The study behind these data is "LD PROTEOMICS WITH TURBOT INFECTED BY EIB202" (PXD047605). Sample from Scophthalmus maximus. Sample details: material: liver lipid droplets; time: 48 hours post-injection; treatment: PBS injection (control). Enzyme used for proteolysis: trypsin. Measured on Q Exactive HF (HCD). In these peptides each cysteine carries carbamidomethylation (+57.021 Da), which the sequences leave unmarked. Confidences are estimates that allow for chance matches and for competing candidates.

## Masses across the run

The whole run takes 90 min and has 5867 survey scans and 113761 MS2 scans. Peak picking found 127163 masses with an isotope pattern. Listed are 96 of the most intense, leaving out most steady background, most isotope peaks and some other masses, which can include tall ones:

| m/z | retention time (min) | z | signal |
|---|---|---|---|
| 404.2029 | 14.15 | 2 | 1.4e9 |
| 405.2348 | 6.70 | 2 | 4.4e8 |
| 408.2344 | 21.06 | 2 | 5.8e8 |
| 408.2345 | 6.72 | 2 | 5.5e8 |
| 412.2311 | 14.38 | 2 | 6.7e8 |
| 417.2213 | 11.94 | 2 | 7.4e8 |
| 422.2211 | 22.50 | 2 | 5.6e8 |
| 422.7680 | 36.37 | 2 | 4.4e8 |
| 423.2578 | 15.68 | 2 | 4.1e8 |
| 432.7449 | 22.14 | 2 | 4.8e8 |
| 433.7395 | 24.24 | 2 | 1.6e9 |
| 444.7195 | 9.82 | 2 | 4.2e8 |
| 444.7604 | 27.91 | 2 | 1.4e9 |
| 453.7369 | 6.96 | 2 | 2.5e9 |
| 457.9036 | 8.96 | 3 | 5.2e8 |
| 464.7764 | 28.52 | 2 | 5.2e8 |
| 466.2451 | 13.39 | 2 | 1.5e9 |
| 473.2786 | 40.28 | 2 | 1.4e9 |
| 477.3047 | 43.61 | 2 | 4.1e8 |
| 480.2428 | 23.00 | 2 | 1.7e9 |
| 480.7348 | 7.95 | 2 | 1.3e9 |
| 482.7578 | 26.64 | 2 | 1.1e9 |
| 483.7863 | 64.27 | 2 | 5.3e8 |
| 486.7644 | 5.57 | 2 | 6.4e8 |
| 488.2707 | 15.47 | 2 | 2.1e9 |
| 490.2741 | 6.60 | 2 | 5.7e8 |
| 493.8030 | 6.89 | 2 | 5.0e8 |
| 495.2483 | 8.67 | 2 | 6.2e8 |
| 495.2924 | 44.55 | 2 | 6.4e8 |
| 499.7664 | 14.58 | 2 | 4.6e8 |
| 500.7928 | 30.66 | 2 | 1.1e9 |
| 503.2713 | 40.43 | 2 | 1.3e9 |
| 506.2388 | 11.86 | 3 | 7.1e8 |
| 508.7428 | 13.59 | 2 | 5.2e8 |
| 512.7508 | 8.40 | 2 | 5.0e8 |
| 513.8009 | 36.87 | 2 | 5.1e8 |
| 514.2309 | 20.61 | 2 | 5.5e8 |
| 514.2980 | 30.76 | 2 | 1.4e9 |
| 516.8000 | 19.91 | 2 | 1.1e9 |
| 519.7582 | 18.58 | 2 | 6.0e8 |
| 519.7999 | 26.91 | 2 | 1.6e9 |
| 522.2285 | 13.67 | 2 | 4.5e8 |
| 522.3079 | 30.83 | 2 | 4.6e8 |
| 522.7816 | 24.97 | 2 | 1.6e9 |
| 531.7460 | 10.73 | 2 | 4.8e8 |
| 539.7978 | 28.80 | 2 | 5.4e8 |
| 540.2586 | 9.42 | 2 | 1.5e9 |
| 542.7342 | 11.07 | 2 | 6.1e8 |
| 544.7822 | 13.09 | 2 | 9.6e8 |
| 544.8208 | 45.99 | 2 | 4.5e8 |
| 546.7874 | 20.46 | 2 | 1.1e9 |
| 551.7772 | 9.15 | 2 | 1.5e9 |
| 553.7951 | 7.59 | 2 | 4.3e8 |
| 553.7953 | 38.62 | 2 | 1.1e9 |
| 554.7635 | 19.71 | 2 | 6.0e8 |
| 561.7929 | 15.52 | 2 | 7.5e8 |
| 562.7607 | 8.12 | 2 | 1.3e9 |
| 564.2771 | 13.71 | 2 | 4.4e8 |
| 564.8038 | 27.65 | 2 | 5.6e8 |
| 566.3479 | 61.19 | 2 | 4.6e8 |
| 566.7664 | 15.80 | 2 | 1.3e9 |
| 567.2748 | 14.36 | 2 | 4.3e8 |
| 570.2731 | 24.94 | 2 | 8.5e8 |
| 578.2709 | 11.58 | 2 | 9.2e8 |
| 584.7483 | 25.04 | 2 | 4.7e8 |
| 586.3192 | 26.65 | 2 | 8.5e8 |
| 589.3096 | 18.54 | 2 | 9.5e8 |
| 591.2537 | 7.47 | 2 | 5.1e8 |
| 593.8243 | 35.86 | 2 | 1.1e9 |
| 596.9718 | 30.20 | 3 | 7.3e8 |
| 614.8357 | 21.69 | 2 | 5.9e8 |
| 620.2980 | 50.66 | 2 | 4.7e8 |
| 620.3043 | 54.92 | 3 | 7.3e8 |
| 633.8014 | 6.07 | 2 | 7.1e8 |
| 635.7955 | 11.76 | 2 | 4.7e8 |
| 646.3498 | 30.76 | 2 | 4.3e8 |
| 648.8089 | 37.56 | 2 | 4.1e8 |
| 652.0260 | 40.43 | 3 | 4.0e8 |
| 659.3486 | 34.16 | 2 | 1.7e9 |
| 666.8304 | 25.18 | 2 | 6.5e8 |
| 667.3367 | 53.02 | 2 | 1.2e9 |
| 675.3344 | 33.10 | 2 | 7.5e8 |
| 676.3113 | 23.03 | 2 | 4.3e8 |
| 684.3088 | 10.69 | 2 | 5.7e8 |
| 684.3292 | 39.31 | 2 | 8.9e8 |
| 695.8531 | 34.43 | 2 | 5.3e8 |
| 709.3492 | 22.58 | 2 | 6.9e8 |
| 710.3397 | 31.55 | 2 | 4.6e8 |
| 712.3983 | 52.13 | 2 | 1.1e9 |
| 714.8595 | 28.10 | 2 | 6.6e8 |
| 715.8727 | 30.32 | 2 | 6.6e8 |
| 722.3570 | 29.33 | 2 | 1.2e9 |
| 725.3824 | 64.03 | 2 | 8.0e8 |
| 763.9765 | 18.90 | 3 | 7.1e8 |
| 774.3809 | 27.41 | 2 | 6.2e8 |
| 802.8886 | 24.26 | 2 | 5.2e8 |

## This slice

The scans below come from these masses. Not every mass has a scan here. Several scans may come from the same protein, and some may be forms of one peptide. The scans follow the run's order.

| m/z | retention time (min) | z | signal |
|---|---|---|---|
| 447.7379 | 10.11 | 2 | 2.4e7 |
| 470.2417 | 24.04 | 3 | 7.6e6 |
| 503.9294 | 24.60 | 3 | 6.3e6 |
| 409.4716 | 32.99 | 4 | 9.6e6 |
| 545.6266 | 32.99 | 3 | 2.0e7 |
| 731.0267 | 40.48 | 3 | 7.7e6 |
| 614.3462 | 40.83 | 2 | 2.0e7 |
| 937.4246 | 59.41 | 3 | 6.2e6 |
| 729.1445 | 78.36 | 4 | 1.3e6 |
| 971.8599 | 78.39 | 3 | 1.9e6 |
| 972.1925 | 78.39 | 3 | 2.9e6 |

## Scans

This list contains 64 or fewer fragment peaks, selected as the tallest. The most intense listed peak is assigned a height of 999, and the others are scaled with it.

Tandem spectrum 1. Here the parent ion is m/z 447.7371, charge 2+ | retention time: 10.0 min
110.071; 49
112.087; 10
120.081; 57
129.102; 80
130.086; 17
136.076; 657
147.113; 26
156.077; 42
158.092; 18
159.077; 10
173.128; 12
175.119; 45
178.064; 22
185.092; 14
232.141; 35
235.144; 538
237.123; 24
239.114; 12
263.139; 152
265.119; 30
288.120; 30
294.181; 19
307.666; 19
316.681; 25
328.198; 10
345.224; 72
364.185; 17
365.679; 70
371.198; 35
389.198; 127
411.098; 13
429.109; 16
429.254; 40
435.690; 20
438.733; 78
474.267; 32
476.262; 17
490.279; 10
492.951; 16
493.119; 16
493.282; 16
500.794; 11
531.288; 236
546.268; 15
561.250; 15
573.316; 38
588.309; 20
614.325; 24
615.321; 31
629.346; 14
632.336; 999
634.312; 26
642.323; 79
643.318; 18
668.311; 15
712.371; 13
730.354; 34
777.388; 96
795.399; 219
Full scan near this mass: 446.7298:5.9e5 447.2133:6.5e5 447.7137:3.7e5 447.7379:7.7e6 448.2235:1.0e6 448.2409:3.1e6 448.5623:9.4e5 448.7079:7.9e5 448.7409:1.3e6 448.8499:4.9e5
Proposed peptides:
1. VYTGEIGR (prob. 0.99)
Explained peaks: [(632.336, "y(6)"), (136.076, "immonium Y"), (235.144, "a(2)"), (531.288, "y(5)"), (795.399, "y(7)"), (263.139, "b(2)"), (389.198, "y(7)-H2O²⁺"), (777.388, "y(7)-H2O"), (438.733, "prec-H2O²⁺"), (345.224, "y(3)"), (175.119, "y(1)"), (232.141, "y(2)"), (474.267, "y(4)"), (265.119, "internal YT"), (288.120, "internal TGE"), (237.123, "internal YT-CO"), (614.325, "y(6)-H2O"), (307.666, "y(6)-H2O²⁺"), (158.092, "y(1)-NH3"), (364.185, "b(3)"), (328.198, "y(3)-NH3"), (159.077, "internal TG"), (112.087, "immonium R-NH3")]

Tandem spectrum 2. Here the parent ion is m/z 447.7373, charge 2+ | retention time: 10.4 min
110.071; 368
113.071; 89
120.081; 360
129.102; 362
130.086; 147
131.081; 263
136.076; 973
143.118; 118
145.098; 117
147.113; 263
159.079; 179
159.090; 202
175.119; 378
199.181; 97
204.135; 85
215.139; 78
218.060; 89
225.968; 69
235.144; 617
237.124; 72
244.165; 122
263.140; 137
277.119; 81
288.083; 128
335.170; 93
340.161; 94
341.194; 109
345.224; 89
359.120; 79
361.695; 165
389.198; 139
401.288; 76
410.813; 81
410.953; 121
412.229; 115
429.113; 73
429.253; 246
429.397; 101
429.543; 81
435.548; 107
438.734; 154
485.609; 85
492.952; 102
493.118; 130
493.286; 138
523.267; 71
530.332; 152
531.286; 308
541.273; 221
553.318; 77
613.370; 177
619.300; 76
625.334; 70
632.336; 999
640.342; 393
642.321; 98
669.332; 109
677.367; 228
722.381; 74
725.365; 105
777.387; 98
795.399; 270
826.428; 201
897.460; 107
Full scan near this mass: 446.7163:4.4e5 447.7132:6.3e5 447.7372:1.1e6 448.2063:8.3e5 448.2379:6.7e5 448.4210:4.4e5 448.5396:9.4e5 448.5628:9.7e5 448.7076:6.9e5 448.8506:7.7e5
The same precursor as scan 1 and at about the same time. Recurring here: that scan's b(2), y(1), y(3), y(5), y(6) and y(7).
Proposed peptides:
1. VYTGEIGR (prob. 0.99)
Explained peaks: [(632.336, "y(6)"), (136.076, "immonium Y"), (235.144, "a(2)"), (175.119, "y(1)"), (531.286, "y(5)"), (795.399, "y(7)"), (438.734, "prec-H2O²⁺"), (389.198, "y(7)-H2O²⁺"), (263.140, "b(2)"), (777.387, "y(7)-H2O"), (345.224, "y(3)")]

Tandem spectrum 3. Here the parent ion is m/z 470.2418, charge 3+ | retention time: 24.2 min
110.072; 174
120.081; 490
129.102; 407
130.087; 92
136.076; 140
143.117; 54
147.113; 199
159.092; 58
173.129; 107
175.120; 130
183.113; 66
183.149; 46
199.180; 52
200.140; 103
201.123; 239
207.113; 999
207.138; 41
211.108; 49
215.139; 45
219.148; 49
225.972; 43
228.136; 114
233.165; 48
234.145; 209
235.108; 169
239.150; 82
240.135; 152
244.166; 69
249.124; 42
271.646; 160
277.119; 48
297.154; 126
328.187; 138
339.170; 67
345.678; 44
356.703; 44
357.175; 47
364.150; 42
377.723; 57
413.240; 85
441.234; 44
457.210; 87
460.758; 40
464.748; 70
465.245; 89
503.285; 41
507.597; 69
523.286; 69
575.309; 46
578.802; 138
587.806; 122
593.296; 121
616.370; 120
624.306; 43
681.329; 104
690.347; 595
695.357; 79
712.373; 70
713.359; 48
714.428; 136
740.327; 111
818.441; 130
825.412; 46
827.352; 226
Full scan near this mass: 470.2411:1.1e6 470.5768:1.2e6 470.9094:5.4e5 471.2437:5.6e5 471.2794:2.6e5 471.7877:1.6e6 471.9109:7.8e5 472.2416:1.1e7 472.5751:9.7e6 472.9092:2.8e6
Proposed peptides:
1. SFEVQKPPFDSK (prob. 0.99)
Explained peaks: [(207.113, "a(2)"), (690.347, "y(6)"), (120.081, "immonium F"), (129.102, "y(1)-H2O"), (234.145, "y(2)"), (147.113, "y(1)"), (235.108, "b(2)"), (578.802, "y(10)-H2O²⁺"), (818.441, "y(7)"), (297.154, "y(5)²⁺"), (587.806, "y(10)²⁺"), (593.296, "y(5)"), (228.136, "internal VQ"), (200.140, "internal VQ-CO"), (130.087, "y(1)-NH3"), (465.245, "y(8)-NH3²⁺"), (457.210, "internal PPFD"), (464.748, "y(8)-H2O²⁺"), (523.286, "y(9)²⁺"), (277.119, "internal FE"), (357.175, "internal EVQ"), (345.678, "y(6)²⁺"), (441.234, "y(11)³⁺"), (249.124, "internal FE-CO"), (364.150, "b(3)")]

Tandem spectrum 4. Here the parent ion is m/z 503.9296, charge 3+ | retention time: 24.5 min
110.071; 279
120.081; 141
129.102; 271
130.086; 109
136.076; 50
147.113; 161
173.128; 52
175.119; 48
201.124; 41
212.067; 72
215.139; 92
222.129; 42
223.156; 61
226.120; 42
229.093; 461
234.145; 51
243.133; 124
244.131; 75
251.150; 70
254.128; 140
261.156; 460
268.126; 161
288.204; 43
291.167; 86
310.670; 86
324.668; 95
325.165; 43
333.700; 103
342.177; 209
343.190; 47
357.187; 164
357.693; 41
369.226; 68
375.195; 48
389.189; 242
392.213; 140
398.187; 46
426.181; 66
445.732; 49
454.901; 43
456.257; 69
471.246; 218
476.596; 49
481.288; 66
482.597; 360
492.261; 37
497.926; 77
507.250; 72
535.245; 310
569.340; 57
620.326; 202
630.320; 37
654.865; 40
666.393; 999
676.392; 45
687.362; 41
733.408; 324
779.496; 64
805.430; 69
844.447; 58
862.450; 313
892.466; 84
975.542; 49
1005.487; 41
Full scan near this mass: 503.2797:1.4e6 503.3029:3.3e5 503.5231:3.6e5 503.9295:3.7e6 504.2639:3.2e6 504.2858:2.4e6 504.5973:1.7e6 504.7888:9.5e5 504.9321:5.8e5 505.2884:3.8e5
Proposed peptides:
1. HLM(ox)HLELDITGSK (prob. 0.99)
Explained peaks: [(482.597, "prec-CH4SO³⁺"), (733.408, "y(7)"), (862.450, "y(8)"), (535.245, "b(4)"), (110.071, "immonium H"), (129.102, "y(1)-H2O"), (389.189, "b(6)²⁺"), (471.246, "b(4)-CH4SO"), (620.326, "y(6)"), (147.113, "y(1)"), (268.126, "b(4)²⁺"), (392.213, "y(4)"), (130.086, "y(1)-NH3"), (324.668, "b(5)²⁺"), (310.670, "y(6)²⁺"), (291.167, "y(3)"), (497.926, "prec-H2O³⁺"), (507.250, "a(4)"), (251.150, "b(2)"), (223.156, "a(2)"), (844.447, "y(8)-H2O"), (234.145, "y(2)"), (445.732, "b(7)²⁺"), (975.542, "y(9)"), (398.187, "b(3)"), (1005.487, "b(8)"), (630.320, "y(11)²⁺")]
Apparently also in the isolation window: NNLPISPPR/2 at m/z 504.29, with y(1) 175.119, b(2) 229.093, b(3) 342.177, y(3) 369.226, y(4) 456.257, y(5) 569.340, y(6) 666.393

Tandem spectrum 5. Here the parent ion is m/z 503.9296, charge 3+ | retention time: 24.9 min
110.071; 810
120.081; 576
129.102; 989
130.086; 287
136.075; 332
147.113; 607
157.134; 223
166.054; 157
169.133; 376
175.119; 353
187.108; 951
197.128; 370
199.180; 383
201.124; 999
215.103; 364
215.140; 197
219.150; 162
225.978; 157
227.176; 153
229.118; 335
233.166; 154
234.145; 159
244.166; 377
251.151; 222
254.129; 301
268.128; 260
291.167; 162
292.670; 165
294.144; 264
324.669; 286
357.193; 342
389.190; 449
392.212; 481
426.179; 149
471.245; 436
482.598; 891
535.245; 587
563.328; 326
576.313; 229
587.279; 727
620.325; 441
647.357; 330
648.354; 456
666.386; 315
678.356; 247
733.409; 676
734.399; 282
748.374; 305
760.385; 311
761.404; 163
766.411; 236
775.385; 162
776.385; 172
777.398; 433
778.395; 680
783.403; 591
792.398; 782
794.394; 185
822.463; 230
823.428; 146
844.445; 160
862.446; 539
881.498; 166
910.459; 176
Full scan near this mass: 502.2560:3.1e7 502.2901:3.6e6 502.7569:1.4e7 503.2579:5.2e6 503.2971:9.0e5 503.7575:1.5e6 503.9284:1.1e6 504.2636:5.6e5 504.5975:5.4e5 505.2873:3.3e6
Same precursor as scan 4 and at about the same time. Shared peaks include that scan's b(6)²⁺, y(1), y(2), y(3), y(4), y(6), y(7) and y(8).
Proposed peptides:
1. HLM(ox)HLELDITGSK (prob. 0.99)
Explained peaks: [(129.102, "y(1)-H2O"), (482.598, "prec-CH4SO³⁺"), (110.071, "immonium H"), (733.409, "y(7)"), (147.113, "y(1)"), (535.245, "b(4)"), (862.446, "y(8)"), (392.212, "y(4)"), (389.190, "b(6)²⁺"), (620.325, "y(6)"), (471.245, "b(4)-CH4SO"), (130.086, "y(1)-NH3"), (324.669, "b(5)²⁺"), (268.128, "b(4)²⁺"), (678.356, "y(12)-NH3²⁺"), (251.151, "b(2)"), (291.167, "y(3)"), (844.445, "y(8)-H2O"), (234.145, "y(2)")]

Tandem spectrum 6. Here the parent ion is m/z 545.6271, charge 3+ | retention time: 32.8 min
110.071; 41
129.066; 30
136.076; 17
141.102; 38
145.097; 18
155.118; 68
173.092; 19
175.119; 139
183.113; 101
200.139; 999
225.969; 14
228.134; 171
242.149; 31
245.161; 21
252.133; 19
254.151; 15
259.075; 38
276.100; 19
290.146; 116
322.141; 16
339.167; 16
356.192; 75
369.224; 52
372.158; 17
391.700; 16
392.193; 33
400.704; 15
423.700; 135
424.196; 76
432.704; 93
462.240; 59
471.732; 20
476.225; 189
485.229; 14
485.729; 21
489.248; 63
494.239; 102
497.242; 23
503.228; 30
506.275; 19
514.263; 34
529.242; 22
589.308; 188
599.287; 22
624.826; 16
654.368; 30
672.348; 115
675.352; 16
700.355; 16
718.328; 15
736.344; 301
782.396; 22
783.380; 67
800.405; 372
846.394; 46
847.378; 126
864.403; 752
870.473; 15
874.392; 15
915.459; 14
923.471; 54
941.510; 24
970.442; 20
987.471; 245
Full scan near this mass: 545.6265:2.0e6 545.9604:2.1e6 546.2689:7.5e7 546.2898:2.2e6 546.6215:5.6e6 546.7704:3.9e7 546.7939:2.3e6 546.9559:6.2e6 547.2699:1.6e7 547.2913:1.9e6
Proposed peptides:
1. TALTHYLDITHPPR (prob. 0.90)
Explained peaks: [(175.119, "y(1)"), (369.224, "y(3)"), (110.071, "immonium H"), (173.092, "b(2)"), (145.097, "a(2)"), (136.076, "immonium Y"), (675.352, "y(11)²⁺"), (624.826, "y(10)²⁺"), (915.459, "b(8)")]
Apparently also in the isolation window: NIQM(ox)LWDR/2 at m/z 546.27, with b(2) 228.134, y(2) 290.146, b(3) 356.192, y(3) 476.225, b(4) 503.228, y(4) 589.308, y(5) 736.344, y(6) 864.403

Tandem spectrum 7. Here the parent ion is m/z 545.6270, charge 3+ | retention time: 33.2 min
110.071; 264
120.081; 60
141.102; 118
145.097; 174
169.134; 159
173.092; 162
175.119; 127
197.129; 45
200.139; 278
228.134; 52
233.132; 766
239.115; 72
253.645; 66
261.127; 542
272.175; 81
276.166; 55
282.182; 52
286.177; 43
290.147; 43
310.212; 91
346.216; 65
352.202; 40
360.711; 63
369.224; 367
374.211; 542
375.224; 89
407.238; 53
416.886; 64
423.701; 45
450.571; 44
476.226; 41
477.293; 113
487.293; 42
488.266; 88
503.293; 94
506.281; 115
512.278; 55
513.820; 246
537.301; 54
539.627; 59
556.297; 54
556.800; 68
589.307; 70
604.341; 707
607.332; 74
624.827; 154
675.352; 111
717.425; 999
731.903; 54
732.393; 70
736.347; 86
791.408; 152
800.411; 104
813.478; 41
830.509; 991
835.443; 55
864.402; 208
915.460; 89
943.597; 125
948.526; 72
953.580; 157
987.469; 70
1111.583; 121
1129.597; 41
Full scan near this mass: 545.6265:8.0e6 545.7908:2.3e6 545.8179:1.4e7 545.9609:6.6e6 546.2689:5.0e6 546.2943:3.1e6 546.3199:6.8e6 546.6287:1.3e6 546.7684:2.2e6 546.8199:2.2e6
The same precursor as scan 6 and at about the same time. The peaks in common include scan 6's b(2), b(8), y(1), y(3), y(10)²⁺ and y(11)²⁺.
Proposed peptides:
1. TALTHYLDITHPPR (prob. 0.99)
Explained peaks: [(369.224, "y(3)"), (110.071, "immonium H"), (145.097, "a(2)"), (173.092, "b(2)"), (624.827, "y(10)²⁺"), (175.119, "y(1)"), (1111.583, "y(9)"), (506.281, "y(4)"), (675.352, "y(11)²⁺"), (915.460, "b(8)"), (488.266, "y(12)³⁺"), (272.175, "y(2)"), (607.332, "y(5)"), (948.526, "y(8)"), (556.800, "y(9)²⁺ M+1"), (253.645, "y(4)²⁺"), (360.711, "y(6)²⁺"), (539.627, "prec-H2O³⁺"), (835.443, "y(7)"), (731.903, "y(12)²⁺"), (556.297, "y(9)²⁺"), (450.571, "y(11)³⁺"), (286.177, "b(3)"), (1129.597, "b(10)"), (352.202, "y(3)-NH3")]
Apparently also in the isolation window: M(ox)LLITQVTR/2 at m/z 545.82, with b(2) 261.127, y(2) 276.166, b(3) 374.211, b(4) 487.293, y(4) 503.293, y(5) 604.341, y(6) 717.425, y(7) 830.509, y(8) 943.597

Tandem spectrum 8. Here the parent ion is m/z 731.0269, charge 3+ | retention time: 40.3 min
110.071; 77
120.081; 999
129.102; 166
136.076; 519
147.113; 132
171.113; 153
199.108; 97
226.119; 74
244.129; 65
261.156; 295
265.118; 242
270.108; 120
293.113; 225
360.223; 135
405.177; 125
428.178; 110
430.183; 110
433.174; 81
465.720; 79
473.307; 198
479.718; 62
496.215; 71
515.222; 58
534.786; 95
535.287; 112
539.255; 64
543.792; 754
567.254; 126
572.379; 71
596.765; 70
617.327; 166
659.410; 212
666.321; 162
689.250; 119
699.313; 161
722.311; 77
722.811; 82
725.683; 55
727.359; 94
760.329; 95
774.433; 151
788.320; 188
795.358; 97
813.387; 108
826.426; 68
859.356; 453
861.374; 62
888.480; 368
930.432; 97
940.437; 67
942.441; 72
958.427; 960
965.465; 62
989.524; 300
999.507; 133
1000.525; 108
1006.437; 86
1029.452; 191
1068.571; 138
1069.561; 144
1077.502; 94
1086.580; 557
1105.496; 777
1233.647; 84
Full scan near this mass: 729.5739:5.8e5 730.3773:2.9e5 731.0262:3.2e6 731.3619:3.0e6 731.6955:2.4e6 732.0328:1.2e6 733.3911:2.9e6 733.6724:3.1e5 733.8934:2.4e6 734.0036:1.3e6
Proposed peptides:
1. YESGDHVAVFPTNDSVLVNK (prob. 0.99)
Explained peaks: [(120.081, "immonium F"), (958.427, "b(9)"), (1105.496, "b(10)"), (543.792, "y(10)²⁺"), (1086.580, "y(10)"), (136.076, "immonium Y"), (859.356, "b(8)"), (888.480, "y(8)"), (989.524, "y(9)"), (261.156, "y(2)"), (265.118, "a(2)"), (293.113, "b(2)"), (659.410, "y(6)"), (473.307, "y(4)"), (788.320, "b(7)"), (617.327, "y(11)²⁺"), (129.102, "y(1)-H2O"), (171.113, "internal VA"), (774.433, "y(7)"), (1069.561, "y(10)-NH3"), (1068.571, "y(10)-H2O"), (360.223, "y(3)"), (147.113, "y(1)"), (689.250, "b(6)"), (535.287, "y(10)-NH3²⁺"), (428.178, "internal PTND"), (430.183, "b(8)²⁺"), (930.432, "a(9)"), (199.108, "internal PT"), (534.786, "y(10)-H2O²⁺"), (760.329, "a(7)"), (1077.502, "a(10)"), (1233.647, "y(11)"), (110.071, "immonium H"), (572.379, "y(5)"), (244.129, "y(2)-NH3"), (479.718, "b(9)²⁺")]

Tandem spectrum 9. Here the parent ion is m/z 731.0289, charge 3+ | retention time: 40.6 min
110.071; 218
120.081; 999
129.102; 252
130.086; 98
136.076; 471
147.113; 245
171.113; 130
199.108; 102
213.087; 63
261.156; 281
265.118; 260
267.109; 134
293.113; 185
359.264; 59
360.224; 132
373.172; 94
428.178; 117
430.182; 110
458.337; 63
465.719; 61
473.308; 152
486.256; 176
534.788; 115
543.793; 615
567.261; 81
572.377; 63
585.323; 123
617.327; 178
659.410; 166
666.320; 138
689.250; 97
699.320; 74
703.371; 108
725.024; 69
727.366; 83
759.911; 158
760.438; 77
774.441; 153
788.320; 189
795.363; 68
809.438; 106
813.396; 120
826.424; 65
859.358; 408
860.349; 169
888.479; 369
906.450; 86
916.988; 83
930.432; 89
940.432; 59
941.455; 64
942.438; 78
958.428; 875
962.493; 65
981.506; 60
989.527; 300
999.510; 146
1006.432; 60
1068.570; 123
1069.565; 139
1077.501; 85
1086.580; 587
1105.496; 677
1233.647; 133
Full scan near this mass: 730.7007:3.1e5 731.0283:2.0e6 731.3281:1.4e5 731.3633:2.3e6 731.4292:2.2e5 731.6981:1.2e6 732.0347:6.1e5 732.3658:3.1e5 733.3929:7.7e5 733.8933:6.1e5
Same precursor as scan 8 and at about the same time. Shared peaks include that scan's y(6), y(7), y(8), y(9), y(10), y(10)²⁺, y(11) and y(11)²⁺.
Proposed peptides:
1. YESGDHVAVFPTNDSVLVNK (prob. 0.99)
Explained peaks: [(120.081, "immonium F"), (958.428, "b(9)"), (1105.496, "b(10)"), (543.793, "y(10)²⁺"), (1086.580, "y(10)"), (136.076, "immonium Y"), (859.358, "b(8)"), (888.479, "y(8)"), (989.527, "y(9)"), (261.156, "y(2)"), (265.118, "a(2)"), (129.102, "y(1)-H2O"), (147.113, "y(1)"), (110.071, "immonium H"), (788.320, "b(7)"), (293.113, "b(2)"), (617.327, "y(11)²⁺"), (659.410, "y(6)"), (774.441, "y(7)"), (473.308, "y(4)"), (1069.565, "y(10)-H2O M+1"), (1233.647, "y(11)"), (360.224, "y(3)"), (171.113, "internal VA"), (1068.570, "y(10)-H2O"), (428.178, "internal PTND"), (534.788, "y(10)-H2O²⁺"), (430.182, "b(8)²⁺"), (199.108, "internal PT"), (130.086, "y(1)-NH3"), (689.250, "b(6)"), (930.432, "a(9)"), (1077.501, "a(10)"), (725.024, "prec-H2O³⁺"), (572.377, "y(5)")]

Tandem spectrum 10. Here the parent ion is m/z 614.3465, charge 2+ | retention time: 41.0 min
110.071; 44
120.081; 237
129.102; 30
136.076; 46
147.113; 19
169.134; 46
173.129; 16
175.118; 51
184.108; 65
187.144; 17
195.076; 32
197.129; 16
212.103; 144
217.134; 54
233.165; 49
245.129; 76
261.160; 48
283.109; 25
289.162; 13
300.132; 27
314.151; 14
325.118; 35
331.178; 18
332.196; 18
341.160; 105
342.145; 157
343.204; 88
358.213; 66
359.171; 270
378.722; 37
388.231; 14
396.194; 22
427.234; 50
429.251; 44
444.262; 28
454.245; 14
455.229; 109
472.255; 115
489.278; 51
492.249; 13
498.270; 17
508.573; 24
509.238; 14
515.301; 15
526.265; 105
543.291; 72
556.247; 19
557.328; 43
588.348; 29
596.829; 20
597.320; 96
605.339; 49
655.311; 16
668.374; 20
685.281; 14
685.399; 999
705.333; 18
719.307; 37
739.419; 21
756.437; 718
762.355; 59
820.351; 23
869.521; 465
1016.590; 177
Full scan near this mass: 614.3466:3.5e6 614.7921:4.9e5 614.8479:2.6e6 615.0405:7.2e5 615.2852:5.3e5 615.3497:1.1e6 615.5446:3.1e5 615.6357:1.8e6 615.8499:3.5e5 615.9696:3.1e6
Proposed peptides:
1. NPFLAPVTVNR (prob. 0.99)
Explained peaks: [(685.399, "y(6)"), (756.437, "y(7)"), (869.521, "y(8)"), (359.171, "b(3)"), (120.081, "immonium F"), (1016.590, "y(9)"), (342.145, "b(3)-NH3"), (212.103, "b(2)"), (472.255, "b(4)"), (455.229, "b(4)-NH3"), (341.160, "b(3)-H2O"), (526.265, "b(5)-NH3"), (343.204, "y(6)²⁺"), (245.129, "internal PF"), (543.291, "b(5)"), (358.213, "internal PFL"), (184.108, "a(2)"), (217.134, "internal PF-CO"), (489.278, "y(4)"), (175.118, "y(1)"), (605.339, "prec-H2O²⁺"), (233.165, "internal FL-CO"), (261.160, "internal FL"), (169.134, "internal PV-CO"), (429.251, "internal PFLA"), (557.328, "y(10)²⁺"), (378.722, "y(7)²⁺"), (195.076, "b(2)-NH3"), (588.348, "y(5)"), (444.262, "a(4)"), (739.419, "b(7)"), (668.374, "y(6)-NH3"), (331.178, "a(3)"), (332.196, "internal FLA"), (197.129, "internal PV"), (515.301, "a(5)"), (388.231, "y(3)"), (454.245, "b(4)-H2O"), (289.162, "y(2)")]

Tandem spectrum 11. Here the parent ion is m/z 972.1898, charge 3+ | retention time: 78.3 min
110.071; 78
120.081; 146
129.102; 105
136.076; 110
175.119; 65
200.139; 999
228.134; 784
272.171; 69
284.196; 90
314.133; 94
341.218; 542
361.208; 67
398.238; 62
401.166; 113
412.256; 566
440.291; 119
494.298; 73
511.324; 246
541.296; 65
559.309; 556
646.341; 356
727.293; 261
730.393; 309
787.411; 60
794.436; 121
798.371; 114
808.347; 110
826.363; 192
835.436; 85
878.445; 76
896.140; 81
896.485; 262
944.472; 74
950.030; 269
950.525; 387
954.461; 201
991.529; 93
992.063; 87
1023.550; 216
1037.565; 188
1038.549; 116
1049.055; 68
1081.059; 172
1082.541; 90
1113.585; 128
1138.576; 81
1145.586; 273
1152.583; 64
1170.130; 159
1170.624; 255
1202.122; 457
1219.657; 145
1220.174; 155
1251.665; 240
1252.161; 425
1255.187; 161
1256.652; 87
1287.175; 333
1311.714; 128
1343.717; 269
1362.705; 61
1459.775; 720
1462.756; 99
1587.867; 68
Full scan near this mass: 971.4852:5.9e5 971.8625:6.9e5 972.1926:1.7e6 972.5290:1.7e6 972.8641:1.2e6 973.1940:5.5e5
Proposed peptides:
1. NILAVLEDM(ox)PTLKPPIDHLCELLPR as its M+1 isotope (prob. 0.99)
Explained peaks: [(200.139, "a(2)"), (228.134, "b(2)"), (1459.775, "y(12)"), (412.256, "b(4)"), (341.218, "b(3)"), (1202.122, "y(20)²⁺"), (1252.161, "y(21)²⁺ M+1"), (950.525, "prec-CH4SO³⁺"), (1287.175, "y(22)²⁺"), (730.393, "y(12)²⁺"), (1145.586, "y(19)²⁺"), (950.030, "y(16)²⁺"), (1343.717, "y(23)²⁺"), (1170.624, "y(20)-CH4SO²⁺ M+1"), (511.324, "b(5)"), (1251.665, "y(21)²⁺"), (1023.550, "y(17)²⁺"), (1037.565, "y(8)"), (1081.059, "y(18)²⁺"), (1170.130, "y(20)-CH4SO²⁺"), (1219.657, "y(21)-CH4SO²⁺"), (1311.714, "y(23)-CH4SO²⁺"), (1113.585, "y(19)-CH4SO²⁺"), (794.436, "y(13)²⁺"), (284.196, "internal LAV"), (1256.652, "b(22)-NH3²⁺"), (110.071, "immonium H"), (494.298, "b(5)-NH3"), (272.171, "y(2)"), (1049.055, "y(18)-CH4SO²⁺"), (1587.867, "y(13)"), (175.119, "y(1)"), (1152.583, "y(9)"), (787.411, "y(6)")]

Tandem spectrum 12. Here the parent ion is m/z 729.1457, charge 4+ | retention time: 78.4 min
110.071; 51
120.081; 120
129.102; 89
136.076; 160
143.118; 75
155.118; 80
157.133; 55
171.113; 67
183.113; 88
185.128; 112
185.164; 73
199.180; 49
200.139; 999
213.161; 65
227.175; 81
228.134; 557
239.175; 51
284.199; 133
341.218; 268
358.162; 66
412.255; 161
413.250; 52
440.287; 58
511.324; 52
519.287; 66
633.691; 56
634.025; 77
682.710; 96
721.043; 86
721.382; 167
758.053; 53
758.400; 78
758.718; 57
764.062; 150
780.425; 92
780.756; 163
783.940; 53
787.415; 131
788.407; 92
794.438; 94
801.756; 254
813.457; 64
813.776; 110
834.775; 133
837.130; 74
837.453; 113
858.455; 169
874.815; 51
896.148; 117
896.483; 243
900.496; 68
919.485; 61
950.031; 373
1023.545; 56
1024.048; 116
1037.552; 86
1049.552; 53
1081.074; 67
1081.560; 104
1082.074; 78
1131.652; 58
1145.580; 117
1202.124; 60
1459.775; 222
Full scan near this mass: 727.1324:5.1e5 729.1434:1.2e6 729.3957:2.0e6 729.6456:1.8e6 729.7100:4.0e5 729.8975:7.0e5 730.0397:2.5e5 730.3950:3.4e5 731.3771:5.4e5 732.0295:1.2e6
Proposed peptides:
1. NILAVLEDM(ox)PTLKPPIDHLCELLPR (prob. 0.99)
Explained peaks: [(200.139, "a(2)"), (228.134, "b(2)"), (950.031, "y(16)²⁺"), (341.218, "b(3)"), (801.756, "y(20)³⁺"), (896.483, "y(23)³⁺ M+1"), (1459.775, "y(12)"), (858.455, "y(22)³⁺"), (721.382, "y(12)-H2O²⁺"), (412.255, "b(4)"), (764.062, "y(19)³⁺"), (284.199, "internal LAV"), (834.775, "y(21)³⁺"), (787.415, "y(6)"), (1145.580, "y(19)²⁺"), (896.148, "y(23)³⁺"), (1024.048, "y(17)²⁺ M+1"), (185.128, "internal LA"), (794.438, "y(13)²⁺"), (721.043, "y(18)³⁺"), (1037.552, "y(8)"), (227.175, "internal IL"), (634.025, "y(16)³⁺ M+1"), (143.118, "internal AV-CO"), (185.164, "internal VL-CO"), (900.496, "y(7)"), (171.113, "internal AV"), (519.287, "y(8)²⁺"), (358.162, "internal LED"), (213.161, "internal VL"), (1202.124, "y(20)²⁺"), (440.287, "internal PTLK"), (633.691, "y(16)³⁺"), (1023.545, "y(17)²⁺"), (157.133, "internal LA-CO"), (511.324, "b(5)"), (110.071, "immonium H"), (199.180, "internal IL-CO")]

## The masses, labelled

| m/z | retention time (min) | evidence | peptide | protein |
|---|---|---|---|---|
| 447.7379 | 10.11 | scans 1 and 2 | VYTGEIGR | POR |
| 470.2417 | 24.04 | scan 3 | SFEVQKPPFDSK | POR |
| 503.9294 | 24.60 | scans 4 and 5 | HLM(ox)HLELDITGSK | POR |
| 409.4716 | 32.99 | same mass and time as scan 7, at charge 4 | TALTHYLDITHPPR | POR |
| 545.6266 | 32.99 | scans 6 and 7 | TALTHYLDITHPPR | POR |
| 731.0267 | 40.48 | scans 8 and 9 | YESGDHVAVFPTNDSVLVNK | POR |
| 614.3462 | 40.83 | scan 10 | NPFLAPVTVNR | POR |
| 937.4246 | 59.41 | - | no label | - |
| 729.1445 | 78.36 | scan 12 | NILAVLEDM(ox)PTLKPPIDHLCELLPR | POR |
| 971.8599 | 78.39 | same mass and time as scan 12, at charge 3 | NILAVLEDM(ox)PTLKPPIDHLCELLPR | POR |
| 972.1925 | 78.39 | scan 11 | NILAVLEDM(ox)PTLKPPIDHLCELLPR as its M+1 isotope | POR |

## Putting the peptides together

- Scans 1, 2, 3, 4, 5, 6, 7, 8, 9, 10, 11 and 12: 7 peptides of NADPH--cytochrome P450 reductase (POR, A0A2U9B5W8). These scans cover residues 598-605, 608-630, 639-651, 654-673, 709-722 and 766-790 of its 1445 residues.